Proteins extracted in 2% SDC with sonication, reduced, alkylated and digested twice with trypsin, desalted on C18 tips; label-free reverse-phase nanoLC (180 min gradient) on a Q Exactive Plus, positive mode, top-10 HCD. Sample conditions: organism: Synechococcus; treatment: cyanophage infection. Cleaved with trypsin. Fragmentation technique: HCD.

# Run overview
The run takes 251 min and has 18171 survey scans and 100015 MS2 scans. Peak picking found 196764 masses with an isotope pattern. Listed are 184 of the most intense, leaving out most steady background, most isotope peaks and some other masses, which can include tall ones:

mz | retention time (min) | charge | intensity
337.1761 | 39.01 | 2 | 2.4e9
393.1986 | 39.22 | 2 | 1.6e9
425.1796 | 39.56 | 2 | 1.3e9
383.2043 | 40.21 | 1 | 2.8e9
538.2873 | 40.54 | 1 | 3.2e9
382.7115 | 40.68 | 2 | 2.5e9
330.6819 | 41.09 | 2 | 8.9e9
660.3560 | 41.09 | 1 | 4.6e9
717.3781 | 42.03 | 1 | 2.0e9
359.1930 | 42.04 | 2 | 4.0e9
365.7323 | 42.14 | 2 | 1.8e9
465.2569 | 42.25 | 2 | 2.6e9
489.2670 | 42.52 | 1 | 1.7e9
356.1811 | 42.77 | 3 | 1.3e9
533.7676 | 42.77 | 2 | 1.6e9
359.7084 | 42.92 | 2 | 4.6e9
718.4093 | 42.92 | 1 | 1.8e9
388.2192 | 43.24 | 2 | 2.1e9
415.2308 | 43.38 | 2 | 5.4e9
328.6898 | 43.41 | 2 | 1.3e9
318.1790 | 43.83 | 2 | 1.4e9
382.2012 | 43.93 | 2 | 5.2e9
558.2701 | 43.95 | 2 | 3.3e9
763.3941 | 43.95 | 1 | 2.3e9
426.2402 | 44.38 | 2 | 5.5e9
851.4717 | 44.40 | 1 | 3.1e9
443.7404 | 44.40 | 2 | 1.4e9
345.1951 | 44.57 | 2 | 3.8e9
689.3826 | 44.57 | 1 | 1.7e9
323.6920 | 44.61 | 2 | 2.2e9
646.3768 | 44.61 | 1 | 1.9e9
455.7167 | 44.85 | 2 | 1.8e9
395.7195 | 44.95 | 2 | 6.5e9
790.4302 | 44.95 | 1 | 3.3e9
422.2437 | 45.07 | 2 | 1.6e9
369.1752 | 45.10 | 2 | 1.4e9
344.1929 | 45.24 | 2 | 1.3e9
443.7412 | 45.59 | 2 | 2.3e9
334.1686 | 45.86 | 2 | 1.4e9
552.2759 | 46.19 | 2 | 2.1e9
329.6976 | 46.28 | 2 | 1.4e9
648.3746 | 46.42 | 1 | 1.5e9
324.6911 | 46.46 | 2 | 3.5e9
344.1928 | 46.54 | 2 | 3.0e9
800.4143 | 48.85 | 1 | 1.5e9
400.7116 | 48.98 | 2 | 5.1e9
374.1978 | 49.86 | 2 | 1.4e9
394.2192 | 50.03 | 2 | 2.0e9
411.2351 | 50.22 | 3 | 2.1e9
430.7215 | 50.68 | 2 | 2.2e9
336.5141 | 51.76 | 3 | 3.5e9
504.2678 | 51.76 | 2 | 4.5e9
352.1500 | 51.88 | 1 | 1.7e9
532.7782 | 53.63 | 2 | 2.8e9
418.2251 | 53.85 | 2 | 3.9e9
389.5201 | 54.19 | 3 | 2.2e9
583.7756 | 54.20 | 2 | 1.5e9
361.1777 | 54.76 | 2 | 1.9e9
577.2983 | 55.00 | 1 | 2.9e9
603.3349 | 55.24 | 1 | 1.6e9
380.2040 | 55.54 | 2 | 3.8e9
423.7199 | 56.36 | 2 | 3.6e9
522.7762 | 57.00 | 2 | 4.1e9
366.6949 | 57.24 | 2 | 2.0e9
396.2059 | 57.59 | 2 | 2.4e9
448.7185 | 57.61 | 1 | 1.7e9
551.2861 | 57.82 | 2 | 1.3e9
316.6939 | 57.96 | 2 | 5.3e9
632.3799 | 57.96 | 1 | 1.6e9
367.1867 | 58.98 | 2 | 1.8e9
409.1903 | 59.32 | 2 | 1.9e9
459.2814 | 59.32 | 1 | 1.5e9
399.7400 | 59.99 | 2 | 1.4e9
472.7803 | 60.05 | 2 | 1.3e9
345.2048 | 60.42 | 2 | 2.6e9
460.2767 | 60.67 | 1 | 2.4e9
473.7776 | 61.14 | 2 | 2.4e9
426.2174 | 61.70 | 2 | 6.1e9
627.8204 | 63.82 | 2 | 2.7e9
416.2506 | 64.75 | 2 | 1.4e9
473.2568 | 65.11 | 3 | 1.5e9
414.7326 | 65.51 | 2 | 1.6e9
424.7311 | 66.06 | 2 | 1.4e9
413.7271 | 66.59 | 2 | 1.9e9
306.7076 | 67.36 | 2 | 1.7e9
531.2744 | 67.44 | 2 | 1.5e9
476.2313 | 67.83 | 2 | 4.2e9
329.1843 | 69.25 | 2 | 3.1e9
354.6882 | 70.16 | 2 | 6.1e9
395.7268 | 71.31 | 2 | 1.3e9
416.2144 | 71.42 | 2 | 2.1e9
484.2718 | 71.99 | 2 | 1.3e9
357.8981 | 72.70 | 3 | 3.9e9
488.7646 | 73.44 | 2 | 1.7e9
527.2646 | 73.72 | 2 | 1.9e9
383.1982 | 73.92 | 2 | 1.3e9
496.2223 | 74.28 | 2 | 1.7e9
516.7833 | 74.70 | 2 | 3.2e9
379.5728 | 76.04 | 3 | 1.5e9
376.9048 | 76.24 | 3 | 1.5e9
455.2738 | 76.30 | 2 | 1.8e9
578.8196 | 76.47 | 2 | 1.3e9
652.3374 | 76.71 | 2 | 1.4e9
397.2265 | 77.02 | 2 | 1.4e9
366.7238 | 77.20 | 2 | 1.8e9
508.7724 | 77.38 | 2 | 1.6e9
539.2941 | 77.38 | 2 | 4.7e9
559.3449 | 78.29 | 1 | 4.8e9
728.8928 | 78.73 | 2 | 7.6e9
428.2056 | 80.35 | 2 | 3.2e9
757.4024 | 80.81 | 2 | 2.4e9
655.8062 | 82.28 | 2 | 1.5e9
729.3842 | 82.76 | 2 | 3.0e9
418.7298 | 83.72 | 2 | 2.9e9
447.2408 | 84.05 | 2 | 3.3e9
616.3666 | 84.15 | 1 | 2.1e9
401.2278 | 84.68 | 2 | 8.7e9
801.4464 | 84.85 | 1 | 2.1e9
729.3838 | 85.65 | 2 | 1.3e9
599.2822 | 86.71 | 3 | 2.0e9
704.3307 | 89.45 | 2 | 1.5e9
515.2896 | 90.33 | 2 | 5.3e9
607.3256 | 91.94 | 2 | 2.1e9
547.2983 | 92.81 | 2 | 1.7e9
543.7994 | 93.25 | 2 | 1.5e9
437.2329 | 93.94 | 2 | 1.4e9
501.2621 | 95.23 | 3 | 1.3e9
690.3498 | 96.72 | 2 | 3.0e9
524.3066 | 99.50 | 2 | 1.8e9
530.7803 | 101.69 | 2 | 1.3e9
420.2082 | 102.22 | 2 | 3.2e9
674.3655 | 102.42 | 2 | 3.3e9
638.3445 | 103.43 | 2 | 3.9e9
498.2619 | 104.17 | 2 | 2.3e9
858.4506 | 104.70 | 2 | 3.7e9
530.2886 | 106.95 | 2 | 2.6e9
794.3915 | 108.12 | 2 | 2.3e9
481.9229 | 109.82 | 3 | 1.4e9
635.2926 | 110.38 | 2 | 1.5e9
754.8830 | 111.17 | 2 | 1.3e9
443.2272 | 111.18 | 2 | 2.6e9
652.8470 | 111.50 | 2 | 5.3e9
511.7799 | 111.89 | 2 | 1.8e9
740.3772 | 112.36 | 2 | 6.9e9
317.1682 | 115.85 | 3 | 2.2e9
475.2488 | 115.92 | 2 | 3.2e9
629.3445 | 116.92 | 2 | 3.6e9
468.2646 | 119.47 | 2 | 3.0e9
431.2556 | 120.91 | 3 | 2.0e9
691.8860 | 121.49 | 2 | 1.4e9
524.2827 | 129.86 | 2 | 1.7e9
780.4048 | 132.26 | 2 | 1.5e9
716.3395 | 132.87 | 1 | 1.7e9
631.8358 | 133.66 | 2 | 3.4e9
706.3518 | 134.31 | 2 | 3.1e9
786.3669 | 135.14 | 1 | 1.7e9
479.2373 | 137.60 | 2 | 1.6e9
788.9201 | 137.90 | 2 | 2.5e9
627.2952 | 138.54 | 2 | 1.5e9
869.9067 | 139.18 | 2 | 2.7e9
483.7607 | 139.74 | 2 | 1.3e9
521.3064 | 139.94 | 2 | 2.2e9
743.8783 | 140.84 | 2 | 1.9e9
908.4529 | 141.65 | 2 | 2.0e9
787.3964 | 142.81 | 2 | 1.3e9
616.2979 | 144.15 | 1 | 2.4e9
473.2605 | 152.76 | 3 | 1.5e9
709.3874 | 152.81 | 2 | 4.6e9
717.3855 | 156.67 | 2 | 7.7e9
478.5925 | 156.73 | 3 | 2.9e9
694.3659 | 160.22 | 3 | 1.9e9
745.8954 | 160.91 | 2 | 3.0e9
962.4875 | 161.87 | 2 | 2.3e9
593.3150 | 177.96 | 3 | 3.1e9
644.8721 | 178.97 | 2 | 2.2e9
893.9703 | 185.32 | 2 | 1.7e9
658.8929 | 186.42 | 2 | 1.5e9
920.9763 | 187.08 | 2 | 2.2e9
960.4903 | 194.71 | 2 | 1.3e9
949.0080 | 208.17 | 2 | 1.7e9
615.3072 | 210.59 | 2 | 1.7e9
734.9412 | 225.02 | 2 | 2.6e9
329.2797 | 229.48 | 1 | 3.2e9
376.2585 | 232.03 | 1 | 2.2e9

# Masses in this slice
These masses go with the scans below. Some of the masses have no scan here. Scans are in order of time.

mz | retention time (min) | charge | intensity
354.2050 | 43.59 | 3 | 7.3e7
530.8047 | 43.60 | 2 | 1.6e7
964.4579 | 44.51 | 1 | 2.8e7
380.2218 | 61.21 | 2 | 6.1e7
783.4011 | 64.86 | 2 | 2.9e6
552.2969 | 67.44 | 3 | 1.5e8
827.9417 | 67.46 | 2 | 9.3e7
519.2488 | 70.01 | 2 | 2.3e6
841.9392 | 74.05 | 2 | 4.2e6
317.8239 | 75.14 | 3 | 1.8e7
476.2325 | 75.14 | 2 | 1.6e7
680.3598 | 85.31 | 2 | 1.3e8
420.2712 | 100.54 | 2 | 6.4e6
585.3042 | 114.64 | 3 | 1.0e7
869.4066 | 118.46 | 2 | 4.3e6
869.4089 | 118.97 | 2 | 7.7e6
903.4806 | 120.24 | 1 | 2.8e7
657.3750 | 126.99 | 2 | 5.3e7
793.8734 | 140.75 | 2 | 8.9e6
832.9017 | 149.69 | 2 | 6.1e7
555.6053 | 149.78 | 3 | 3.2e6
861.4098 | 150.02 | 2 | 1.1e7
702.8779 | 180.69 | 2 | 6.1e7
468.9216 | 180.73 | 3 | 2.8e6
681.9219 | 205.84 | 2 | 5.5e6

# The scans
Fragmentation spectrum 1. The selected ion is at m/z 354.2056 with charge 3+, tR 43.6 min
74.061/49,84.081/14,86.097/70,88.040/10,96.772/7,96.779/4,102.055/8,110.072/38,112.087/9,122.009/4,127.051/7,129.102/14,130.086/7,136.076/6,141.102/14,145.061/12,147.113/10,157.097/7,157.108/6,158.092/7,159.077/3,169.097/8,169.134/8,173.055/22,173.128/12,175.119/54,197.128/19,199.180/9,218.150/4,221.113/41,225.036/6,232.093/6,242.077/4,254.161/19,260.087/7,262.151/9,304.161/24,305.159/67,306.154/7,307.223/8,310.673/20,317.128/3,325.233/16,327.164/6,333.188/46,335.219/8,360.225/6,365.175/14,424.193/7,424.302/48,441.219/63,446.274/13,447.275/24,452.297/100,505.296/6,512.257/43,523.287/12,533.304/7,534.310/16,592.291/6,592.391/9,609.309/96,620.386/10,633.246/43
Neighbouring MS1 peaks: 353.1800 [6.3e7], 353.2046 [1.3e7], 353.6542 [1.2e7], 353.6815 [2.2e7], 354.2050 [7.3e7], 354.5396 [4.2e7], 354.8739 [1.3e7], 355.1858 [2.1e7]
Suggested sequence: RPVVPAHER (0.99)
Peak assignments:
m/z 102.06: Imm-E
m/z 110.07: Imm-H
m/z 112.09: Imm-R-NH3
m/z 141.10: int(PA-CO)
m/z 157.11: y1-H2O
m/z 158.09: y1-NH3
m/z 169.10: int(PA)
m/z 169.13: int(PV-CO)
m/z 175.12: y1
m/z 197.13: int(PV)
m/z 221.11: y3++
m/z 254.16: b2
m/z 304.16: y2
m/z 305.16: y5++
m/z 306.15: int(PAH)
m/z 325.23: a3
m/z 335.22: b3-H2O
m/z 424.19: y3-NH3
m/z 424.30: a4
m/z 441.22: y3
m/z 452.30: b4
m/z 512.26: y4
m/z 592.39: a6
m/z 609.31: y5
m/z 620.39: b6

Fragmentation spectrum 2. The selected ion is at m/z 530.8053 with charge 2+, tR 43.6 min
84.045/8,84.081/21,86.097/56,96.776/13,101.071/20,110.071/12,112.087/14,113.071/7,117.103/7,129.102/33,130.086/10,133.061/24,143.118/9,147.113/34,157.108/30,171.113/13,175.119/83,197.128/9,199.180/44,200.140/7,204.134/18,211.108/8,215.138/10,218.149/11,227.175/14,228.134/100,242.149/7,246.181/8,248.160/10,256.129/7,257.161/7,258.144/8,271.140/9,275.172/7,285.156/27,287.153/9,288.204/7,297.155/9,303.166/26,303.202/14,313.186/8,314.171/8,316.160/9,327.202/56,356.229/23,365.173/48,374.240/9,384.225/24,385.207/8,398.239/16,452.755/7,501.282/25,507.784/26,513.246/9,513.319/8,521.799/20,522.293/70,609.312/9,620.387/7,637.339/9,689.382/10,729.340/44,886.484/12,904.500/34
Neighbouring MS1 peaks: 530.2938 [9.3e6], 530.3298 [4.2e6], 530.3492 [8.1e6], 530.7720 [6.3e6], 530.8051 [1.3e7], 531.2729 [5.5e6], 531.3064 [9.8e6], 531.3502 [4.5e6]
Same neutral mass as scan 1, at another charge and at about the same time. Recurring here: that scan's b6, y1 and y5.
Suggested sequence: RPVVPAHER (0.95)
Peak assignments:
m/z 84.05: Imm-E-H2O
m/z 110.07: Imm-H
m/z 112.09: Imm-R-NH3
m/z 157.11: y1-H2O
m/z 175.12: y1
m/z 452.76: y8++
m/z 521.80: prec-H2O++
m/z 522.29: prec-NH3++
m/z 609.31: y5
m/z 620.39: b6
m/z 886.48: b8
m/z 904.50: y8

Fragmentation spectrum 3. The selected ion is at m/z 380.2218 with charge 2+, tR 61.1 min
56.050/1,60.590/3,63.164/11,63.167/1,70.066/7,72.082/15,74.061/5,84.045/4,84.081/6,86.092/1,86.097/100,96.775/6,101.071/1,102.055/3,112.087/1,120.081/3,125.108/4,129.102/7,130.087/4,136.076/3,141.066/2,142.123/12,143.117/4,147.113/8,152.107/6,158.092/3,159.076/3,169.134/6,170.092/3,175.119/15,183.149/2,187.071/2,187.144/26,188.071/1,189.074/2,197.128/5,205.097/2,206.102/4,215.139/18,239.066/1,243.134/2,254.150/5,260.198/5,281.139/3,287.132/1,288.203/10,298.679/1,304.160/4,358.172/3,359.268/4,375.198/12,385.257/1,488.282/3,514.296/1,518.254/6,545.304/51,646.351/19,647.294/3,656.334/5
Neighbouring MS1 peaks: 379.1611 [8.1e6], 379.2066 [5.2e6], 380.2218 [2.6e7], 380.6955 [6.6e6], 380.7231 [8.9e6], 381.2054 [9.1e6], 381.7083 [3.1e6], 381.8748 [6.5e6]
Suggested sequence: LTGLAER (0.99)
Peak assignments:
m/z 74.06: Imm-T
m/z 84.05: Imm-E-H2O
m/z 86.10: Imm-L/I
m/z 102.06: Imm-E
m/z 112.09: Imm-R-NH3
m/z 141.07: int(TG-H2O)
m/z 158.09: y1-NH3
m/z 159.08: int(TG)
m/z 175.12: y1
m/z 187.14: a2
m/z 197.13: b2-H2O
m/z 215.14: b2
m/z 254.15: b3-H2O
m/z 287.13: y2-NH3
m/z 304.16: y2
m/z 358.17: y3-NH3
m/z 375.20: y3
m/z 488.28: y4
m/z 545.30: y5
m/z 646.35: y6

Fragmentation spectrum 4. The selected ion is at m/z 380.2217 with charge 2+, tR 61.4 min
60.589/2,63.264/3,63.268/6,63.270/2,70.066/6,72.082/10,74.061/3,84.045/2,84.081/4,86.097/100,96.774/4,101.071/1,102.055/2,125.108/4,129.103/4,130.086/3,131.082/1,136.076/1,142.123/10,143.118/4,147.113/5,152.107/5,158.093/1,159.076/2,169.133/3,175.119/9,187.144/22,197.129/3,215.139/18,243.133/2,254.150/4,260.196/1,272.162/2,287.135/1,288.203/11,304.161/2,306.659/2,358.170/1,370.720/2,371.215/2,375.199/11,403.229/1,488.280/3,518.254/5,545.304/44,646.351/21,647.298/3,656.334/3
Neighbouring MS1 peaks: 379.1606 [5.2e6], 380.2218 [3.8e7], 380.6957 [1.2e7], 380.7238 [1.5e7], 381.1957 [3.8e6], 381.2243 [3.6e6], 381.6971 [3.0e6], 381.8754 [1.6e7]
Same precursor as scan 3 and at about the same time. Shared peaks include that scan's b2, y1, y2, y3, y4, y5 and y6.
Suggested sequence: LTGLAER (0.99)
Peak assignments:
m/z 74.06: Imm-T
m/z 84.05: Imm-E-H2O
m/z 86.10: Imm-L/I
m/z 102.06: Imm-E
m/z 131.08: int(TG-CO)
m/z 158.09: y1-NH3
m/z 159.08: int(TG)
m/z 175.12: y1
m/z 187.14: a2
m/z 197.13: b2-H2O
m/z 215.14: b2
m/z 254.15: b3-H2O
m/z 272.16: b3
m/z 287.14: y2-NH3
m/z 304.16: y2
m/z 358.17: y3-NH3
m/z 371.22: prec-H2O++
m/z 375.20: y3
m/z 488.28: y4
m/z 545.30: y5
m/z 646.35: y6

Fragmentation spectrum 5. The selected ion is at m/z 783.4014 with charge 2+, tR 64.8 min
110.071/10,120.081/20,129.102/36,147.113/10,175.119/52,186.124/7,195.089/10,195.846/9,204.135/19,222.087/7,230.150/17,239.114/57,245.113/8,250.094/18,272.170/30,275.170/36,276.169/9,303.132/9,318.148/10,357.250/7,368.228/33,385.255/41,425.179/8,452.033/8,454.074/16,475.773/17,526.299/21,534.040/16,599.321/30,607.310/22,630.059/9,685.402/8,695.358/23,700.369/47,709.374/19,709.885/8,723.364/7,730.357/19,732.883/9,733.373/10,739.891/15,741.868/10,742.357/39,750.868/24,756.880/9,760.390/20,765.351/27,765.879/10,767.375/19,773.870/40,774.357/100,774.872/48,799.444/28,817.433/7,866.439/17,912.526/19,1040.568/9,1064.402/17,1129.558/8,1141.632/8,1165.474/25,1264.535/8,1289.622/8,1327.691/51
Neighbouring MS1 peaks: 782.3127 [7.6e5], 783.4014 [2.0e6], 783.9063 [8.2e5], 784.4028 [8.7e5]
Suggested sequence: THGETQLVTPQQAR (0.99)
Peak assignments:
m/z 110.07: Imm-H
m/z 175.12: y1
m/z 239.11: b2
m/z 425.18: b4
m/z 599.32: y5
m/z 700.37: y6
m/z 732.88: y13++
m/z 767.38: b7
m/z 799.44: y7
m/z 866.44: b8
m/z 912.53: y8
m/z 1040.57: y9
m/z 1141.63: y10
m/z 1327.69: y12

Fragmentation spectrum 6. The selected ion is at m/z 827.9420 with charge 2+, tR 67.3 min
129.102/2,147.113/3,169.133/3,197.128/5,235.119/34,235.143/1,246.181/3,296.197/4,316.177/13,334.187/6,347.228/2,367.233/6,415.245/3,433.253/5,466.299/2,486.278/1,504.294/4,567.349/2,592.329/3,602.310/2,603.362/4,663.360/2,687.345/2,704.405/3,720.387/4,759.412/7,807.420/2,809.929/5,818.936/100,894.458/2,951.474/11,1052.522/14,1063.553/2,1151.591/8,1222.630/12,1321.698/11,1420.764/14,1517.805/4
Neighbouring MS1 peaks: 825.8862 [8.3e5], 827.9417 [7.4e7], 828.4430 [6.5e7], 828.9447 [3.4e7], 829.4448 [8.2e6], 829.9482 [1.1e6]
Suggested sequence: HPVVAVTGSSGAGTSTVK (0.99)
Peak assignments:
m/z 129.10: y1-H2O
m/z 147.11: y1
m/z 169.13: int(PV-CO)
m/z 197.13: int(PV)
m/z 235.12: b2
m/z 246.18: y2
m/z 296.20: int(PVV)
m/z 316.18: b3-H2O
m/z 334.19: b3
m/z 347.23: y3
m/z 367.23: int(PVVA)
m/z 415.25: b4-H2O
m/z 433.25: b4
m/z 466.30: int(PVVAV)
m/z 486.28: b5-H2O
m/z 504.29: b5
m/z 567.35: int(PVVAVT)
m/z 592.33: y6
m/z 602.31: b14-H2O++
m/z 603.36: b6
m/z 663.36: y7
m/z 704.41: b7
m/z 720.39: y8
m/z 759.41: y17++
m/z 807.42: y9
m/z 818.94: prec-H2O++
m/z 894.46: y10
m/z 951.47: y11
m/z 1052.52: y12
m/z 1063.55: b12
m/z 1151.59: y13
m/z 1222.63: y14
m/z 1321.70: y15
m/z 1420.76: y16
m/z 1517.81: y17

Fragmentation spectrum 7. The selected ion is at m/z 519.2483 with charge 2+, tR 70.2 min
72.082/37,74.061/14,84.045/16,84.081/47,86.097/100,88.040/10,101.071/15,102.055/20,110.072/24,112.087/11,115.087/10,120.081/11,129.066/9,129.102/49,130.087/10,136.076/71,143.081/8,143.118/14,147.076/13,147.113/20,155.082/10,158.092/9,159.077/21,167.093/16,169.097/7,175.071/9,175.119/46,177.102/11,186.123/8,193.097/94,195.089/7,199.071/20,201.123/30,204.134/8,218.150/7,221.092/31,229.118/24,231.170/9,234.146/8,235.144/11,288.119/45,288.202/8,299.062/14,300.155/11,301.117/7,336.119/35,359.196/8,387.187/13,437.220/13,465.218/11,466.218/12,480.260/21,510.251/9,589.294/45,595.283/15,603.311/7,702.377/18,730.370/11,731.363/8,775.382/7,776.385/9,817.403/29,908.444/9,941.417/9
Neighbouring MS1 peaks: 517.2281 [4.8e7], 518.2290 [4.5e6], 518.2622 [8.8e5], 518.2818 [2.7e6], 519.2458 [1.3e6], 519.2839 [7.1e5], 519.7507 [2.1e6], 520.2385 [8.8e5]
Suggested sequence: GYDIGENAAK (0.99)
Peak assignments:
m/z 84.05: Imm-E-H2O
m/z 84.08: Imm-K-NH3
m/z 86.10: Imm-L/I
m/z 88.04: Imm-D
m/z 102.06: Imm-E
m/z 129.10: y1-H2O
m/z 130.09: y1-NH3
m/z 136.08: Imm-Y
m/z 147.11: y1
m/z 193.10: a2
m/z 201.12: y2-NH3
m/z 218.15: y2
m/z 221.09: b2
m/z 300.16: int(IGE)
m/z 336.12: b3
m/z 589.29: y6
m/z 702.38: y7
m/z 817.40: y8

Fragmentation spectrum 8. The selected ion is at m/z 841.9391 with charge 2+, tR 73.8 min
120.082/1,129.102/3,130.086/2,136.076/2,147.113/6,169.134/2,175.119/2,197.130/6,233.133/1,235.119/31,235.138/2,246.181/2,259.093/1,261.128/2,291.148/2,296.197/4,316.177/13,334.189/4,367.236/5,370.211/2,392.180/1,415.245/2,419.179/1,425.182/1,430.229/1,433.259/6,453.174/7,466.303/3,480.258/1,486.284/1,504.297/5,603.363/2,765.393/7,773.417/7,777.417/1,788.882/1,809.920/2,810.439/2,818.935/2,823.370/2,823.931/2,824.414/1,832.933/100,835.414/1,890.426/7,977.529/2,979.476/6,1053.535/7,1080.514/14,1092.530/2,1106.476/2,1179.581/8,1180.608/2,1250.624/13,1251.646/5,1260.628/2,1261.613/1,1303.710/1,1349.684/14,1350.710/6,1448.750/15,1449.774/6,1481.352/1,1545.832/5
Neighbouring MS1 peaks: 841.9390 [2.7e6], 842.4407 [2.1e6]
Suggested sequence: HPVVAVTGSSGAGTS[Formyl]TVK (0.25) / HPVVAVTGSS[Formyl]GAGTSTVK (0.25) / HPVVAVTGSSGAGT[Formyl]STVK (0.15) / HPVVAVTGSSGAGTST[Formyl]VK (0.15)
Peak assignments for the first candidate:
m/z 129.10: y1-H2O
m/z 130.09: y1-NH3
m/z 147.11: y1
m/z 169.13: int(PV-CO)
m/z 197.13: int(PV)
m/z 235.12: b2
m/z 246.18: y2
m/z 296.20: int(PVV)
m/z 316.18: b3-H2O
m/z 334.19: b3
m/z 367.24: int(PVVA)
m/z 415.25: b4-H2O
m/z 433.26: b4
m/z 466.30: int(PVVAV)
m/z 486.28: b5-H2O
m/z 504.30: b5
m/z 603.36: b6
m/z 773.42: y17++
m/z 832.93: prec-H2O++
m/z 835.41: y9
m/z 979.48: y11
m/z 1080.51: y12
m/z 1179.58: y13
m/z 1250.62: y14
m/z 1349.68: y15
m/z 1448.75: y16
m/z 1545.83: y17

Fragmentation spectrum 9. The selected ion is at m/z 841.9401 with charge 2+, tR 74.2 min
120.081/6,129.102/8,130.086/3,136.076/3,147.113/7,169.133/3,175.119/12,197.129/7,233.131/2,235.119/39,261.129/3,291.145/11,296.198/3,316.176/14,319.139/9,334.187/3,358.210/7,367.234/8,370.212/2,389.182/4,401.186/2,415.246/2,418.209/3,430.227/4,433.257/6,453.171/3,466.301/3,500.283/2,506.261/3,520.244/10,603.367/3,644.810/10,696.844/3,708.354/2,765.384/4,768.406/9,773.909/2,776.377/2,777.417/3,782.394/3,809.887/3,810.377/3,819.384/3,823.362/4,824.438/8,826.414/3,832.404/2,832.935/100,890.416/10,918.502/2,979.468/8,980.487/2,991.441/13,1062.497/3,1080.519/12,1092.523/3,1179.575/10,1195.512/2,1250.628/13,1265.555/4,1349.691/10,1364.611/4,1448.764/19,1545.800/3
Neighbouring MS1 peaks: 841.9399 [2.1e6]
Suggested sequence: HPVVAVTGSSGAGTS[Formyl]TVK (0.10) / HPVVAVTGSS[Formyl]GAGTSTVK (0.10) / HPVVAVTGS[Formyl]SGAGTSTVK (0.05) / HPVVAVTGSSGAGT[Formyl]STVK (0.05)
Peak assignments for the first candidate:
m/z 129.10: y1-H2O
m/z 130.09: y1-NH3
m/z 147.11: y1
m/z 169.13: int(PV-CO)
m/z 197.13: int(PV)
m/z 235.12: b2
m/z 296.20: int(PVV)
m/z 316.18: b3-H2O
m/z 334.19: b3
m/z 367.23: int(PVVA)
m/z 415.25: b4-H2O
m/z 418.21: y9++
m/z 433.26: b4
m/z 466.30: int(PVVAV)
m/z 603.37: b6
m/z 832.94: prec-H2O++
m/z 979.47: y11
m/z 1062.50: y12-H2O
m/z 1080.52: y12
m/z 1179.58: y13
m/z 1250.63: y14
m/z 1349.69: y15
m/z 1448.76: y16
m/z 1545.80: y17

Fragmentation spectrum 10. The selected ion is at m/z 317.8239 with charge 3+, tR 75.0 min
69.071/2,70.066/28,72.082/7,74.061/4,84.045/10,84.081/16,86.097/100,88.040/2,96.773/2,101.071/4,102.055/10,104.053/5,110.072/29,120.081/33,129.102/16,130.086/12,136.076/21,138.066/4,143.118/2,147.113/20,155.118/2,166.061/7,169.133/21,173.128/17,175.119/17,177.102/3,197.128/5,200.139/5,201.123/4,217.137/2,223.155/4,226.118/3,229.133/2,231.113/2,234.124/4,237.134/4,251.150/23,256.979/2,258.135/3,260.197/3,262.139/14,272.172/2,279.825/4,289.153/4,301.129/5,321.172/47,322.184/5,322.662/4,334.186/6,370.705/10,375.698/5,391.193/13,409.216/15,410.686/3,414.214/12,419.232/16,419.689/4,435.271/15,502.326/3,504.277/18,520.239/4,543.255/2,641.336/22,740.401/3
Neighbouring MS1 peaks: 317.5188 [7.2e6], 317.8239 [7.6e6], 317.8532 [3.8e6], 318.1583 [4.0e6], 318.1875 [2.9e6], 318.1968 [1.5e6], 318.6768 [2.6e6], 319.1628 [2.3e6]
Suggested sequence: IHYEFDK (0.99)
Peak assignments:
m/z 74.06: y1++
m/z 84.05: Imm-E-H2O
m/z 84.08: Imm-K-NH3
m/z 86.10: Imm-L/I
m/z 88.04: Imm-D
m/z 102.06: Imm-E
m/z 110.07: Imm-H
m/z 120.08: Imm-F
m/z 129.10: y1-H2O
m/z 130.09: y1-NH3
m/z 136.08: Imm-Y
m/z 147.11: y1
m/z 223.16: a2
m/z 251.15: b2
m/z 262.14: y2
m/z 301.13: int(HY)
m/z 391.19: y3-H2O
m/z 410.69: y6-H2O++
m/z 414.21: b3
m/z 419.69: y6++
m/z 520.24: y4-H2O
m/z 543.26: b4

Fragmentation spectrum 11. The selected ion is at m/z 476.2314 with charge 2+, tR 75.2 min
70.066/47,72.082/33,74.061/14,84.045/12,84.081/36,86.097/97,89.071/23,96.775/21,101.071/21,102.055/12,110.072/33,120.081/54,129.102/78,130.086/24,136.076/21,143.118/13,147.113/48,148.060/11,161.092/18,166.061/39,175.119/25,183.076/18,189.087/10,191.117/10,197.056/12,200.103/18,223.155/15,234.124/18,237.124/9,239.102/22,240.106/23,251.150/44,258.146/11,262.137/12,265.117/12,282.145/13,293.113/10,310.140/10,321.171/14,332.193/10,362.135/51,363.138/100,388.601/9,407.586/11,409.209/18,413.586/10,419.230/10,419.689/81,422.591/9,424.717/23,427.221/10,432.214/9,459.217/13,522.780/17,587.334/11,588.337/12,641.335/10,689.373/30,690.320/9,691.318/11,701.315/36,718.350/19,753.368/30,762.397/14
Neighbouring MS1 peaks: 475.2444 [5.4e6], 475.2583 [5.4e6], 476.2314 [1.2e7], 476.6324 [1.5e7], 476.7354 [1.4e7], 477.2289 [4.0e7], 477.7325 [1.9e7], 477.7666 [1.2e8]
The same neutral mass as scan 10, at another charge and at about the same time. The peaks in common include that scan's b2, y1, y2 and y6++.
Suggested sequence: IHYEFDK (0.99)
Peak assignments:
m/z 84.05: Imm-E-H2O
m/z 84.08: Imm-K-NH3
m/z 86.10: Imm-L/I
m/z 102.06: Imm-E
m/z 110.07: Imm-H
m/z 120.08: Imm-F
m/z 129.10: y1-H2O
m/z 130.09: y1-NH3
m/z 136.08: Imm-Y
m/z 147.11: y1
m/z 223.16: a2
m/z 251.15: b2
m/z 262.14: y2
m/z 409.21: y3
m/z 419.69: y6++
m/z 690.32: b5
m/z 701.32: y5

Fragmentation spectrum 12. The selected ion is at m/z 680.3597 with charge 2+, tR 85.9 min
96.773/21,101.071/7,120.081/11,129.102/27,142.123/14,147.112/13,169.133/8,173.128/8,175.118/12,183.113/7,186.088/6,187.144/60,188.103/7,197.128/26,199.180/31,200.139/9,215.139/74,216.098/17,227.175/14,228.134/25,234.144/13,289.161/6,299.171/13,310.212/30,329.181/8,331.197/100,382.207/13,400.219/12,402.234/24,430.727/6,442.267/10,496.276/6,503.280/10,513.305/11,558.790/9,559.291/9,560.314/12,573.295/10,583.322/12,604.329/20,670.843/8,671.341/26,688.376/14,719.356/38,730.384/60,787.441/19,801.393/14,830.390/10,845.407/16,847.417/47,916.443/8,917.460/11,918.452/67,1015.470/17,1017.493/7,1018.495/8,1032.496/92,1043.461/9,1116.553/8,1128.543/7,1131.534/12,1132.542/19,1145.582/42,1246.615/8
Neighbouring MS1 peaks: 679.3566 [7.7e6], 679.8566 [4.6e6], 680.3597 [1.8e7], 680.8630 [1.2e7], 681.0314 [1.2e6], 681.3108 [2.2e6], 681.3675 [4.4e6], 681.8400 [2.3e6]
Suggested sequence: LTINAQDTTAPSK (0.99)
Peak assignments:
m/z 101.07: Imm-Q
m/z 129.10: y1-H2O
m/z 147.11: y1
m/z 186.09: int(NA)
m/z 187.14: a2
m/z 197.13: b2-H2O
m/z 200.14: int(IN-CO)
m/z 215.14: b2
m/z 228.13: int(IN)
m/z 234.14: y2
m/z 299.17: int(INA)
m/z 310.21: b3-H2O
m/z 329.18: int(TIN)
m/z 331.20: y3
m/z 400.22: int(TINA)
m/z 402.23: y4
m/z 442.27: b4
m/z 496.28: b5-NH3
m/z 503.28: y5
m/z 513.31: b5
m/z 573.30: y11++
m/z 604.33: y6
m/z 719.36: y7
m/z 830.39: y8-NH3
m/z 847.42: y8
m/z 918.45: y9
m/z 1015.47: y10-NH3
m/z 1032.50: y10
m/z 1128.54: y11-NH3
m/z 1145.58: y11
m/z 1246.62: y12
Likely interfering peptide: LINTADPSTGVGGR (2+), giving y1 175.12, b2 227.18, y3 289.16, y8 730.38, y9 845.41, y10 916.44, y11 1017.49, y12 1131.53

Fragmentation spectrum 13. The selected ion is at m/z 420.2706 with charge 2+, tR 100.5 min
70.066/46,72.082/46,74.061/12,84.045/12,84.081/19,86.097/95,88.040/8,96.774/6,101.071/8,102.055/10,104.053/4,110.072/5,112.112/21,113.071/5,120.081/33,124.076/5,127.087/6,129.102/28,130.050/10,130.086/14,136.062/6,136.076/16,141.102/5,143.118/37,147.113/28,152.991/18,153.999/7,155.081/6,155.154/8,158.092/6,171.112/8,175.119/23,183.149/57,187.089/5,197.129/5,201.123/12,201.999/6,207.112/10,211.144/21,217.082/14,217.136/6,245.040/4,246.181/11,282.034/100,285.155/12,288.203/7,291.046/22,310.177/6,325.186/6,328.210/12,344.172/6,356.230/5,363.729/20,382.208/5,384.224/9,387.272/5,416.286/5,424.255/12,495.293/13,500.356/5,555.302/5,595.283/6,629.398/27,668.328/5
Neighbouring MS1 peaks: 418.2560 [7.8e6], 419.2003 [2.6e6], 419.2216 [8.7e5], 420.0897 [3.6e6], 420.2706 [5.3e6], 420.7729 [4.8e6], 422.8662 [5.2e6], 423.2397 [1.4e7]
Suggested sequence: [Delta:H(2)C(2)]-LAGGVAVVK (0.85)
Peak assignments:
m/z 72.08: Imm-V
m/z 84.08: Imm-K-NH3
m/z 86.10: Imm-L/I
m/z 112.11: a1
m/z 129.10: y1-H2O
m/z 130.09: y1-NH3
m/z 147.11: y1
m/z 183.15: a2
m/z 211.14: b2
m/z 246.18: y2
m/z 285.16: int(AGGV)
m/z 325.19: b4
m/z 416.29: y4
m/z 424.26: b5
m/z 495.29: b6
m/z 629.40: y7

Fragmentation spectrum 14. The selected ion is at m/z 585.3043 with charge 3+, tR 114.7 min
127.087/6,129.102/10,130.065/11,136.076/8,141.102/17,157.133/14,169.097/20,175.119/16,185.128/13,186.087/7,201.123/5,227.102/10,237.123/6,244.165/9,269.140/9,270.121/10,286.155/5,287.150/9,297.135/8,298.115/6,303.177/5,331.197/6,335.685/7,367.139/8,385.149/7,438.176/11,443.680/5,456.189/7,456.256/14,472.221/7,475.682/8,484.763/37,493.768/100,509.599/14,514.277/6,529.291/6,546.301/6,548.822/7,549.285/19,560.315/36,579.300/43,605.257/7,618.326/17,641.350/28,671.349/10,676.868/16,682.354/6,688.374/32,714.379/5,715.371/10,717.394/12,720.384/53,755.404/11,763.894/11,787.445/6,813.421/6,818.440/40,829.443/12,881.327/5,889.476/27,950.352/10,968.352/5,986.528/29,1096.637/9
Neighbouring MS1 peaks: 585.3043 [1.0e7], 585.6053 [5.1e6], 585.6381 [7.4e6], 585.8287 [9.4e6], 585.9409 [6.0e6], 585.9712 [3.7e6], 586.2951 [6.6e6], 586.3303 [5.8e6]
Suggested sequence: QWSAIAADRPPEAVSR (0.99)
Peak assignments:
m/z 175.12: y1
m/z 287.15: a2
m/z 297.14: b2-H2O
m/z 298.12: b2-NH3
m/z 385.15: b3-NH3
m/z 456.19: b4-NH3
m/z 456.26: y8++
m/z 549.29: y10++
m/z 579.30: prec-H2O+++
m/z 641.35: y12++
m/z 676.87: y13++
m/z 720.38: y14++
m/z 755.40: y7
m/z 813.42: y15++
Likely interfering peptide: FPSASDM[Oxidation]ESVQGSIQR (3+), giving y2 303.18, y5 560.32, b6 605.26, y6 688.37, y7 787.45

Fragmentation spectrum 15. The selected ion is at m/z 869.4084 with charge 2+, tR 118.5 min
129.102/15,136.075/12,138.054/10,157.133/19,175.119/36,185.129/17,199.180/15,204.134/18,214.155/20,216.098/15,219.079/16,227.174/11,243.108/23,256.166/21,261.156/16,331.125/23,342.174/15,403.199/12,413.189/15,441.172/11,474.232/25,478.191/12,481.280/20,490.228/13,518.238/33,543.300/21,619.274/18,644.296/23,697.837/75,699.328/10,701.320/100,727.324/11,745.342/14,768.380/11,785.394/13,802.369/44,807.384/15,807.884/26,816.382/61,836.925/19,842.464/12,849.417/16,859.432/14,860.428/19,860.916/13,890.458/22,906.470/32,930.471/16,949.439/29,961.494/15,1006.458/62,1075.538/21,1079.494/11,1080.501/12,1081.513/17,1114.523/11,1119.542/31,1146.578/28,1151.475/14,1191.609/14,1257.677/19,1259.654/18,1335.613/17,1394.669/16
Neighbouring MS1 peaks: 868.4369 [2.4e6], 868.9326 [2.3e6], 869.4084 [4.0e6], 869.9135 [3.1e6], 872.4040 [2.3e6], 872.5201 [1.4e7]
Suggested sequence: AIAM[Oxidation]SELGFTPNND[Carbamidomethyl]GK (0.50) / AIAM[Oxidation]SELGFTPNNDGK[Carbamidomethyl] (0.20)
Peak assignments for the first candidate:
m/z 129.10: y1-H2O
m/z 157.13: a2
m/z 185.13: b2
m/z 204.13: y2
m/z 256.17: b3
m/z 403.20: b4
m/z 490.23: b5
m/z 619.27: b6
m/z 701.32: y6
m/z 802.37: y7
m/z 949.44: y8
m/z 1006.46: y9
m/z 1119.54: y10
m/z 1335.61: y12

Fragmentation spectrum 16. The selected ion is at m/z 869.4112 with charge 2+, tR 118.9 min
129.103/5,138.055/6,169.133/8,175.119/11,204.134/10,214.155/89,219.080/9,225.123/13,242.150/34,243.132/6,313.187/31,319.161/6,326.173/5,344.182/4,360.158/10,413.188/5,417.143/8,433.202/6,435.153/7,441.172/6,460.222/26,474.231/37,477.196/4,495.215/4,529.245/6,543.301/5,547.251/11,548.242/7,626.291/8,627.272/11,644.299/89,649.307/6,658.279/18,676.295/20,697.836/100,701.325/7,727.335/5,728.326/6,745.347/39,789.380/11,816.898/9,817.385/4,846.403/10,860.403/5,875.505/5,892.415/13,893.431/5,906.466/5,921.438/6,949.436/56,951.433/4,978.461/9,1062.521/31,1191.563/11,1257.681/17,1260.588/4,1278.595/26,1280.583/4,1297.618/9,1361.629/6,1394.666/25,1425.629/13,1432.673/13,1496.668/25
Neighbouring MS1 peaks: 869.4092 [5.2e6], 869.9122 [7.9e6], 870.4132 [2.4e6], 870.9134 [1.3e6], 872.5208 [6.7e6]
Suggested sequence: [Carbamidomethyl]-AIAM[Oxidation]SELGFTPNNDGK (0.70)
Peak assignments:
m/z 129.10: y1-H2O
m/z 204.13: y2
m/z 214.16: a2
m/z 219.08: int(AM[Oxidation])
m/z 225.12: int(EL-H2O)
m/z 242.15: b2
m/z 243.13: int(EL)
m/z 313.19: b3
m/z 319.16: y3
m/z 433.20: y4
m/z 435.15: int(AM[Oxidation]SE)
m/z 441.17: int(PNND)
m/z 460.22: b4
m/z 529.25: b5-H2O
m/z 547.25: b5
m/z 626.29: y6-H2O
m/z 627.27: y6-NH3
m/z 644.30: y6
m/z 676.30: b6
m/z 727.34: y7-H2O
m/z 728.33: y7-NH3
m/z 745.35: y7
m/z 789.38: b7
m/z 846.40: b8
m/z 860.40: prec-H2O++
m/z 892.42: y8
m/z 949.44: y9
m/z 1062.52: y10
m/z 1191.56: b11
m/z 1260.59: y12-H2O
m/z 1278.60: y12
m/z 1361.63: y13-CH4SO
m/z 1425.63: y13
m/z 1432.67: y14-CH4SO
m/z 1496.67: y14

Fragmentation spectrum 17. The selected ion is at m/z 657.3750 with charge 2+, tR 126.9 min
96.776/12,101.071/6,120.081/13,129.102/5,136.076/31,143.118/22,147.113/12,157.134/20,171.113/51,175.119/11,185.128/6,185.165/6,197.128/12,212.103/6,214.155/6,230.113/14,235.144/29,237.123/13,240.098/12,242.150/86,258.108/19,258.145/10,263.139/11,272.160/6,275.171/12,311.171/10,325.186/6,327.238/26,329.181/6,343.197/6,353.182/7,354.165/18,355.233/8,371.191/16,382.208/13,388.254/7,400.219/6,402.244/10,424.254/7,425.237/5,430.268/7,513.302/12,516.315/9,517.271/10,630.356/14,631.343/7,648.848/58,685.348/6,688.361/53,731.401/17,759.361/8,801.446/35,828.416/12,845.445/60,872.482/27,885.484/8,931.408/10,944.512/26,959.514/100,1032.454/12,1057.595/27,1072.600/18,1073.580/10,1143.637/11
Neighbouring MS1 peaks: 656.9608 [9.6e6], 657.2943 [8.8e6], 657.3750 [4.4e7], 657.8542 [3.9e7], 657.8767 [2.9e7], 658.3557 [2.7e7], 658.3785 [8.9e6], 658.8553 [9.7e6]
Suggested sequence: VAAISALGDQIQK (0.99)
Peak assignments:
m/z 101.07: Imm-Q
m/z 129.10: y1-H2O
m/z 143.12: a2
m/z 147.11: y1
m/z 157.13: int(AI-CO)
m/z 171.11: b2
m/z 185.13: int(AI)
m/z 214.16: a3
m/z 242.15: b3
m/z 258.15: y2-NH3
m/z 272.16: int(AIS)
m/z 275.17: y2
m/z 327.24: a4
m/z 329.18: int(SALG)
m/z 343.20: int(AAIS)
m/z 355.23: b4
m/z 388.25: y3
m/z 424.25: b5-H2O
m/z 513.30: b6
m/z 516.32: y4
m/z 631.34: y5
m/z 688.36: y6
m/z 801.45: y7
m/z 872.48: y8
m/z 959.51: y9
m/z 1072.60: y10
m/z 1143.64: y11
Likely interfering peptide: QELVNTLDQVR (2+), giving y1 175.12, b2 258.11, b3 371.19, y3 402.24, y4 517.27, y5 630.36, b6 685.35, y6 731.40, y7 845.45, y8 944.51, y9 1057.60

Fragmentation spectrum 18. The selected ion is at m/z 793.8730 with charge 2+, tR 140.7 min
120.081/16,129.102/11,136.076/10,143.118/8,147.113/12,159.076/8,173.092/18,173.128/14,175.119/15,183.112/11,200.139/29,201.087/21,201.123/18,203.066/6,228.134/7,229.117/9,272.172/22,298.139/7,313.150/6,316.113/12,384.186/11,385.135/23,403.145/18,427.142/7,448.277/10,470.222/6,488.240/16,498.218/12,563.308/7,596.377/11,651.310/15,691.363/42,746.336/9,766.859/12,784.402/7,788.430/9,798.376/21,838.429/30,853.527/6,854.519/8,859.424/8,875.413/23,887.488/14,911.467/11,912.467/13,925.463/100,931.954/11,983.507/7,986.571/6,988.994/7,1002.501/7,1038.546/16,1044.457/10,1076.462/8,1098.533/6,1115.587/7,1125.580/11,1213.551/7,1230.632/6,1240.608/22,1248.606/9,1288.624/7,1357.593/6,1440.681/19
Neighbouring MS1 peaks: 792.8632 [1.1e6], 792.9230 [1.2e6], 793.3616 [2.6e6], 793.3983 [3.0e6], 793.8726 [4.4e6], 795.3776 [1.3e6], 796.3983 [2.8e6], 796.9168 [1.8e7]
Suggested sequence: LDGSDDALFYSEPR picked at isotope +2 (0.90)
Peak assignments:
m/z 120.08: Imm-F
m/z 136.08: Imm-Y
m/z 175.12: y1
m/z 201.12: a2
m/z 229.12: b2
m/z 272.17: y2
m/z 384.19: y3-NH3
m/z 651.31: y5
m/z 798.38: y6
m/z 911.47: y7
m/z 912.47: y7 isotope

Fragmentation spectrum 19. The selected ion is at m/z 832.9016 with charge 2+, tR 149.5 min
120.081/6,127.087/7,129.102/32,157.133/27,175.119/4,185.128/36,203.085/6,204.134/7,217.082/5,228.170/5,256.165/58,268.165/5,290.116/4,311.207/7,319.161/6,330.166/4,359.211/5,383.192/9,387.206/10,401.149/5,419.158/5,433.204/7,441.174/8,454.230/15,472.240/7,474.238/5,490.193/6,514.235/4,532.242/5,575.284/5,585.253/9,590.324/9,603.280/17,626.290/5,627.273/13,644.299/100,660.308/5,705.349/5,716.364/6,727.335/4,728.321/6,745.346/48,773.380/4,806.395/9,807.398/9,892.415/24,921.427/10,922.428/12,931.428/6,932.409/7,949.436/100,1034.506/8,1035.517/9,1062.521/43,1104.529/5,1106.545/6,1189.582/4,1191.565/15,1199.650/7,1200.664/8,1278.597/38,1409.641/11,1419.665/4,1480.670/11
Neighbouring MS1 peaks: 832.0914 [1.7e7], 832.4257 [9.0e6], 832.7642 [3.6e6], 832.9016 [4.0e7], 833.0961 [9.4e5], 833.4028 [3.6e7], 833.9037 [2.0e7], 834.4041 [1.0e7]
Suggested sequence: AIAMSELGFTPNNDGK (0.99)
Peak assignments:
m/z 120.08: Imm-F
m/z 129.10: y1-H2O
m/z 157.13: a2
m/z 185.13: b2
m/z 203.09: int(AM)
m/z 204.13: y2
m/z 217.08: int(SE)
m/z 228.17: a3
m/z 256.17: b3
m/z 290.12: int(AMS)
m/z 319.16: y3
m/z 330.17: int(SEL)
m/z 359.21: a4
m/z 387.21: b4
m/z 419.16: int(AMSE)
m/z 433.20: y4
m/z 441.17: int(PNND)
m/z 474.24: b5
m/z 575.28: a6
m/z 603.28: b6
m/z 626.29: y6-H2O
m/z 627.27: y6-NH3
m/z 644.30: y6
m/z 716.36: b7
m/z 727.34: y7-H2O
m/z 728.32: y7-NH3
m/z 745.35: y7
m/z 773.38: b8
m/z 892.42: y8
m/z 931.43: y9-H2O
m/z 932.41: y9-NH3
m/z 949.44: y9
m/z 1062.52: y10
m/z 1191.57: y11
m/z 1278.60: y12
m/z 1409.64: y13
m/z 1480.67: y14

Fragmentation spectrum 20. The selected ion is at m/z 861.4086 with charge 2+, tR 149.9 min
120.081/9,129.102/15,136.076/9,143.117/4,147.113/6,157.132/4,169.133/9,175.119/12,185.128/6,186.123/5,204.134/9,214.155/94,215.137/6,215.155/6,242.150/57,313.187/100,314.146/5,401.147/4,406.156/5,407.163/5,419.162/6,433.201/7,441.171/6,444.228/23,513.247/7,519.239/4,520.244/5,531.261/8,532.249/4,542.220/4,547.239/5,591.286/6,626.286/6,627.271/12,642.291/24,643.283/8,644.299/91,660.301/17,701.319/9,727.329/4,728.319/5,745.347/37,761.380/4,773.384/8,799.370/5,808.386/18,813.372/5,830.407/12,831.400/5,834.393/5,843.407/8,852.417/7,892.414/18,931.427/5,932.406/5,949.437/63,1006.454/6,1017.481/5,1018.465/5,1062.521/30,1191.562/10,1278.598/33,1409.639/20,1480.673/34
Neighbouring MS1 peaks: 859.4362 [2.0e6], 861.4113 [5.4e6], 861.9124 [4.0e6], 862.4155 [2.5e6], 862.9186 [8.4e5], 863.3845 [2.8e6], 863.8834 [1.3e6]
Relative to scan 19, this peptide measures about 57.01 Da heavier. Recurring here: scan 19's y7, y8, y9, y10, y11, y12, y13 and y14. Moved by the same mass: scan 19's b2 to 242.15, b3 to 313.19, b4 to 444.23, b5 to 531.26, b6 to 660.30.
Suggested sequence: [Carbamidomethyl]-AIAMSELGFTPNNDGK (0.70)
Peak assignments:
m/z 120.08: Imm-F
m/z 129.10: y1-H2O
m/z 147.11: y1
m/z 157.13: int(IA-CO)
m/z 185.13: int(IA)
m/z 186.12: y2-H2O
m/z 204.13: y2
m/z 214.16: a2
m/z 242.15: b2
m/z 313.19: b3
m/z 419.16: int(AMSE)
m/z 433.20: y4
m/z 441.17: int(PNND)
m/z 444.23: b4
m/z 513.25: b5-H2O
m/z 531.26: b5
m/z 626.29: y6-H2O
m/z 627.27: y6-NH3
m/z 642.29: b6-H2O
m/z 644.30: y6
m/z 660.30: b6
m/z 728.32: y7-NH3
m/z 745.35: y7
m/z 773.38: b7
m/z 830.41: b8
m/z 892.41: y8
m/z 931.43: y9-H2O
m/z 932.41: y9-NH3
m/z 949.44: y9
m/z 1062.52: y10
m/z 1191.56: y11
m/z 1278.60: y12
m/z 1409.64: y13
m/z 1480.67: y14

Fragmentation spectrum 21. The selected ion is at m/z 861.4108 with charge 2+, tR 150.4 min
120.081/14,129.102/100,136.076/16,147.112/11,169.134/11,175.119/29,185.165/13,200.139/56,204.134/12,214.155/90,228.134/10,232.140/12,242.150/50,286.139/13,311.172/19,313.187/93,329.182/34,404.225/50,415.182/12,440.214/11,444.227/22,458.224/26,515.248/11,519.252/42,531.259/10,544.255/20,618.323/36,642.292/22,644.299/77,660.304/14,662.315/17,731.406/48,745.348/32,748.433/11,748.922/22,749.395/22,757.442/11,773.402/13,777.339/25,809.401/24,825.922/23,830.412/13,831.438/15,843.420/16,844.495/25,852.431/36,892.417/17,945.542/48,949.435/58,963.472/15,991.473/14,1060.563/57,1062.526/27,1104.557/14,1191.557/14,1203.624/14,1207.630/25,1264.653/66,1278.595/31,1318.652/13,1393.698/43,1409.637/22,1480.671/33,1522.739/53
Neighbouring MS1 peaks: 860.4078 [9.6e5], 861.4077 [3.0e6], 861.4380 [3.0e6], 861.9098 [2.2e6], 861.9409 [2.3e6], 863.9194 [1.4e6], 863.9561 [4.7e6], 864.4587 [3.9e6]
Against scan 19, the neutral mass is about 57.02 Da heavier. The peaks in common include that scan's y7, y8, y9, y10, y11, y12, y13 and y14. Moved by the same mass: that scan's b2 to 242.15, b3 to 313.19, b4 to 444.23, b5 to 531.26, b6 to 660.30.
Suggested sequence: [Carbamidomethyl]-AIAMSELGFTPNNDGK (0.70)
Peak assignments:
m/z 120.08: Imm-F
m/z 129.10: y1-H2O
m/z 147.11: y1
m/z 204.13: y2
m/z 214.16: a2
m/z 242.15: b2
m/z 313.19: b3
m/z 444.23: b4
m/z 531.26: b5
m/z 642.29: b6-H2O
m/z 644.30: y6
m/z 660.30: b6
m/z 745.35: y7
m/z 830.41: b8
m/z 892.42: y8
m/z 949.44: y9
m/z 1062.53: y10
m/z 1191.56: y11
m/z 1278.60: y12
m/z 1409.64: y13
m/z 1480.67: y14

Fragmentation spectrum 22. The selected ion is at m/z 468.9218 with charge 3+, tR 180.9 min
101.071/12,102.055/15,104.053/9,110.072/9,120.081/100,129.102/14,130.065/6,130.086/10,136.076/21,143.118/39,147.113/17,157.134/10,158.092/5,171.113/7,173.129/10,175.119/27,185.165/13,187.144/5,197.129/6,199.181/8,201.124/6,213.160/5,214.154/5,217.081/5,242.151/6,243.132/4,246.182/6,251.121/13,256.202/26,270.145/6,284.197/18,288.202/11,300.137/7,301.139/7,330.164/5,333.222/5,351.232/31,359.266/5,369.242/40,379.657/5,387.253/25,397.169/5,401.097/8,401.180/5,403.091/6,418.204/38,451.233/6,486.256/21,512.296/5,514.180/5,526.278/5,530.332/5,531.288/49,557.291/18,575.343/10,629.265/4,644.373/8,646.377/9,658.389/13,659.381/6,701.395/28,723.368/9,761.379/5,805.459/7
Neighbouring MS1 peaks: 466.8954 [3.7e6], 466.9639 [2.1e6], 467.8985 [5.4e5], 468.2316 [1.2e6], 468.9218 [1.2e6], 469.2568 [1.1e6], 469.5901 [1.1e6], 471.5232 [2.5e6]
Suggested sequence: [Carbamidomethyl]-ILSDAFGLINER (0.85)
Peak assignments:
m/z 102.06: Imm-E
m/z 120.08: Imm-F
m/z 143.12: a1
m/z 158.09: y1-NH3
m/z 171.11: b1
m/z 173.13: int(LS-CO)
m/z 175.12: y1
m/z 201.12: int(LS)
m/z 256.20: a2
m/z 284.20: b2
m/z 401.18: y3-NH3
m/z 418.20: y3
m/z 486.26: b4
m/z 531.29: y4
m/z 557.29: b5
m/z 644.37: y5
m/z 701.40: y6
m/z 761.38: b7

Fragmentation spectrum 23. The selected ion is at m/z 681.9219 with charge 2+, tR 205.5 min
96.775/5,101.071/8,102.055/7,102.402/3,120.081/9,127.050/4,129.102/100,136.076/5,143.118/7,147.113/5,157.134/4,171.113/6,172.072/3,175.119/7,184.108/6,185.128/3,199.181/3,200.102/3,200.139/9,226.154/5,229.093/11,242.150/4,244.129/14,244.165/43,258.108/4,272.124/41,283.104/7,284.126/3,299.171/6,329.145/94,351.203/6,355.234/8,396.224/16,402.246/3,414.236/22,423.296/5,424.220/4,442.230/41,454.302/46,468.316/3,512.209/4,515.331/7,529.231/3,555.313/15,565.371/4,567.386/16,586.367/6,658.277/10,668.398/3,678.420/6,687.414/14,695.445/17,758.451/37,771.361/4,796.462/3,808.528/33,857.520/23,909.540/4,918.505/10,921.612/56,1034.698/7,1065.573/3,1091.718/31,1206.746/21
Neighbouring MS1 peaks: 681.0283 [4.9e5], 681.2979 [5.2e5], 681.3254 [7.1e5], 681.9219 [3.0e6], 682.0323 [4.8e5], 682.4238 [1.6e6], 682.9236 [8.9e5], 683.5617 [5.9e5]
Suggested sequence: [Carbamidomethyl]-VDGILLQLPLPK (0.85)
Peak assignments:
m/z 101.07: Imm-Q
m/z 129.10: a1
m/z 143.12: int(GI-CO)
m/z 147.11: y1
m/z 171.11: int(GI)
m/z 226.15: y2-H2O
m/z 242.15: int(LQ)
m/z 244.13: a2
m/z 244.17: y2
m/z 272.12: b2
m/z 329.15: b3
m/z 355.23: int(LLQ)
m/z 414.24: a4
m/z 424.22: b4-H2O
m/z 442.23: b4
m/z 454.30: y4
m/z 468.32: int(ILLQ)
m/z 555.31: b5
m/z 567.39: y5
m/z 668.40: b6
m/z 678.42: y6-NH3
m/z 695.45: y6
m/z 796.46: b7
m/z 808.53: y7
m/z 909.54: b8
m/z 921.61: y8
m/z 1034.70: y9
m/z 1091.72: y10
m/z 1206.75: y11

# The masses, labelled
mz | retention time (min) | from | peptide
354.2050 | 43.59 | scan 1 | RPVVPAHER
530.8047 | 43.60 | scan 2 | RPVVPAHER
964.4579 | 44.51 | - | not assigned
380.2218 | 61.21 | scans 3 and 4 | LTGLAER
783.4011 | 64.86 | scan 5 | THGETQLVTPQQAR
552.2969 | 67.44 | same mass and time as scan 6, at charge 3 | HPVVAVTGSSGAGTSTVK
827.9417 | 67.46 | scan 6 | HPVVAVTGSSGAGTSTVK
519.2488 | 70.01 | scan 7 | GYDIGENAAK
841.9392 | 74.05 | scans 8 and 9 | HPVVAVTGSSGAGTS[Formyl]TVK (site uncertain)
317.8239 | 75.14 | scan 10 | IHYEFDK
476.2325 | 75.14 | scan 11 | IHYEFDK
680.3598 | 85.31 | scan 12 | LTINAQDTTAPSK
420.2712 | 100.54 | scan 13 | [Delta:H(2)C(2)]-LAGGVAVVK
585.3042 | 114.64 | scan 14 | QWSAIAADRPPEAVSR
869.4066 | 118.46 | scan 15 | AIAM[Oxidation]SELGFTPNND[Carbamidomethyl]GK (uncertain)
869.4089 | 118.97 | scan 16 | [Carbamidomethyl]-AIAM[Oxidation]SELGFTPNNDGK (uncertain)
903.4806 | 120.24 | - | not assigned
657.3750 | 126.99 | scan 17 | VAAISALGDQIQK
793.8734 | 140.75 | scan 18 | LDGSDDALFYSEPR picked at isotope +2
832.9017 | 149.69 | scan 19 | AIAMSELGFTPNNDGK
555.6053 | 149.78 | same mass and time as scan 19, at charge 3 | AIAMSELGFTPNNDGK
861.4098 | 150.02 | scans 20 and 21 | [Carbamidomethyl]-AIAMSELGFTPNNDGK (uncertain)
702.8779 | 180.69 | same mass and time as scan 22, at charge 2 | [Carbamidomethyl]-ILSDAFGLINER
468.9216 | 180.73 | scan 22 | [Carbamidomethyl]-ILSDAFGLINER
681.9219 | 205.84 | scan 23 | [Carbamidomethyl]-VDGILLQLPLPK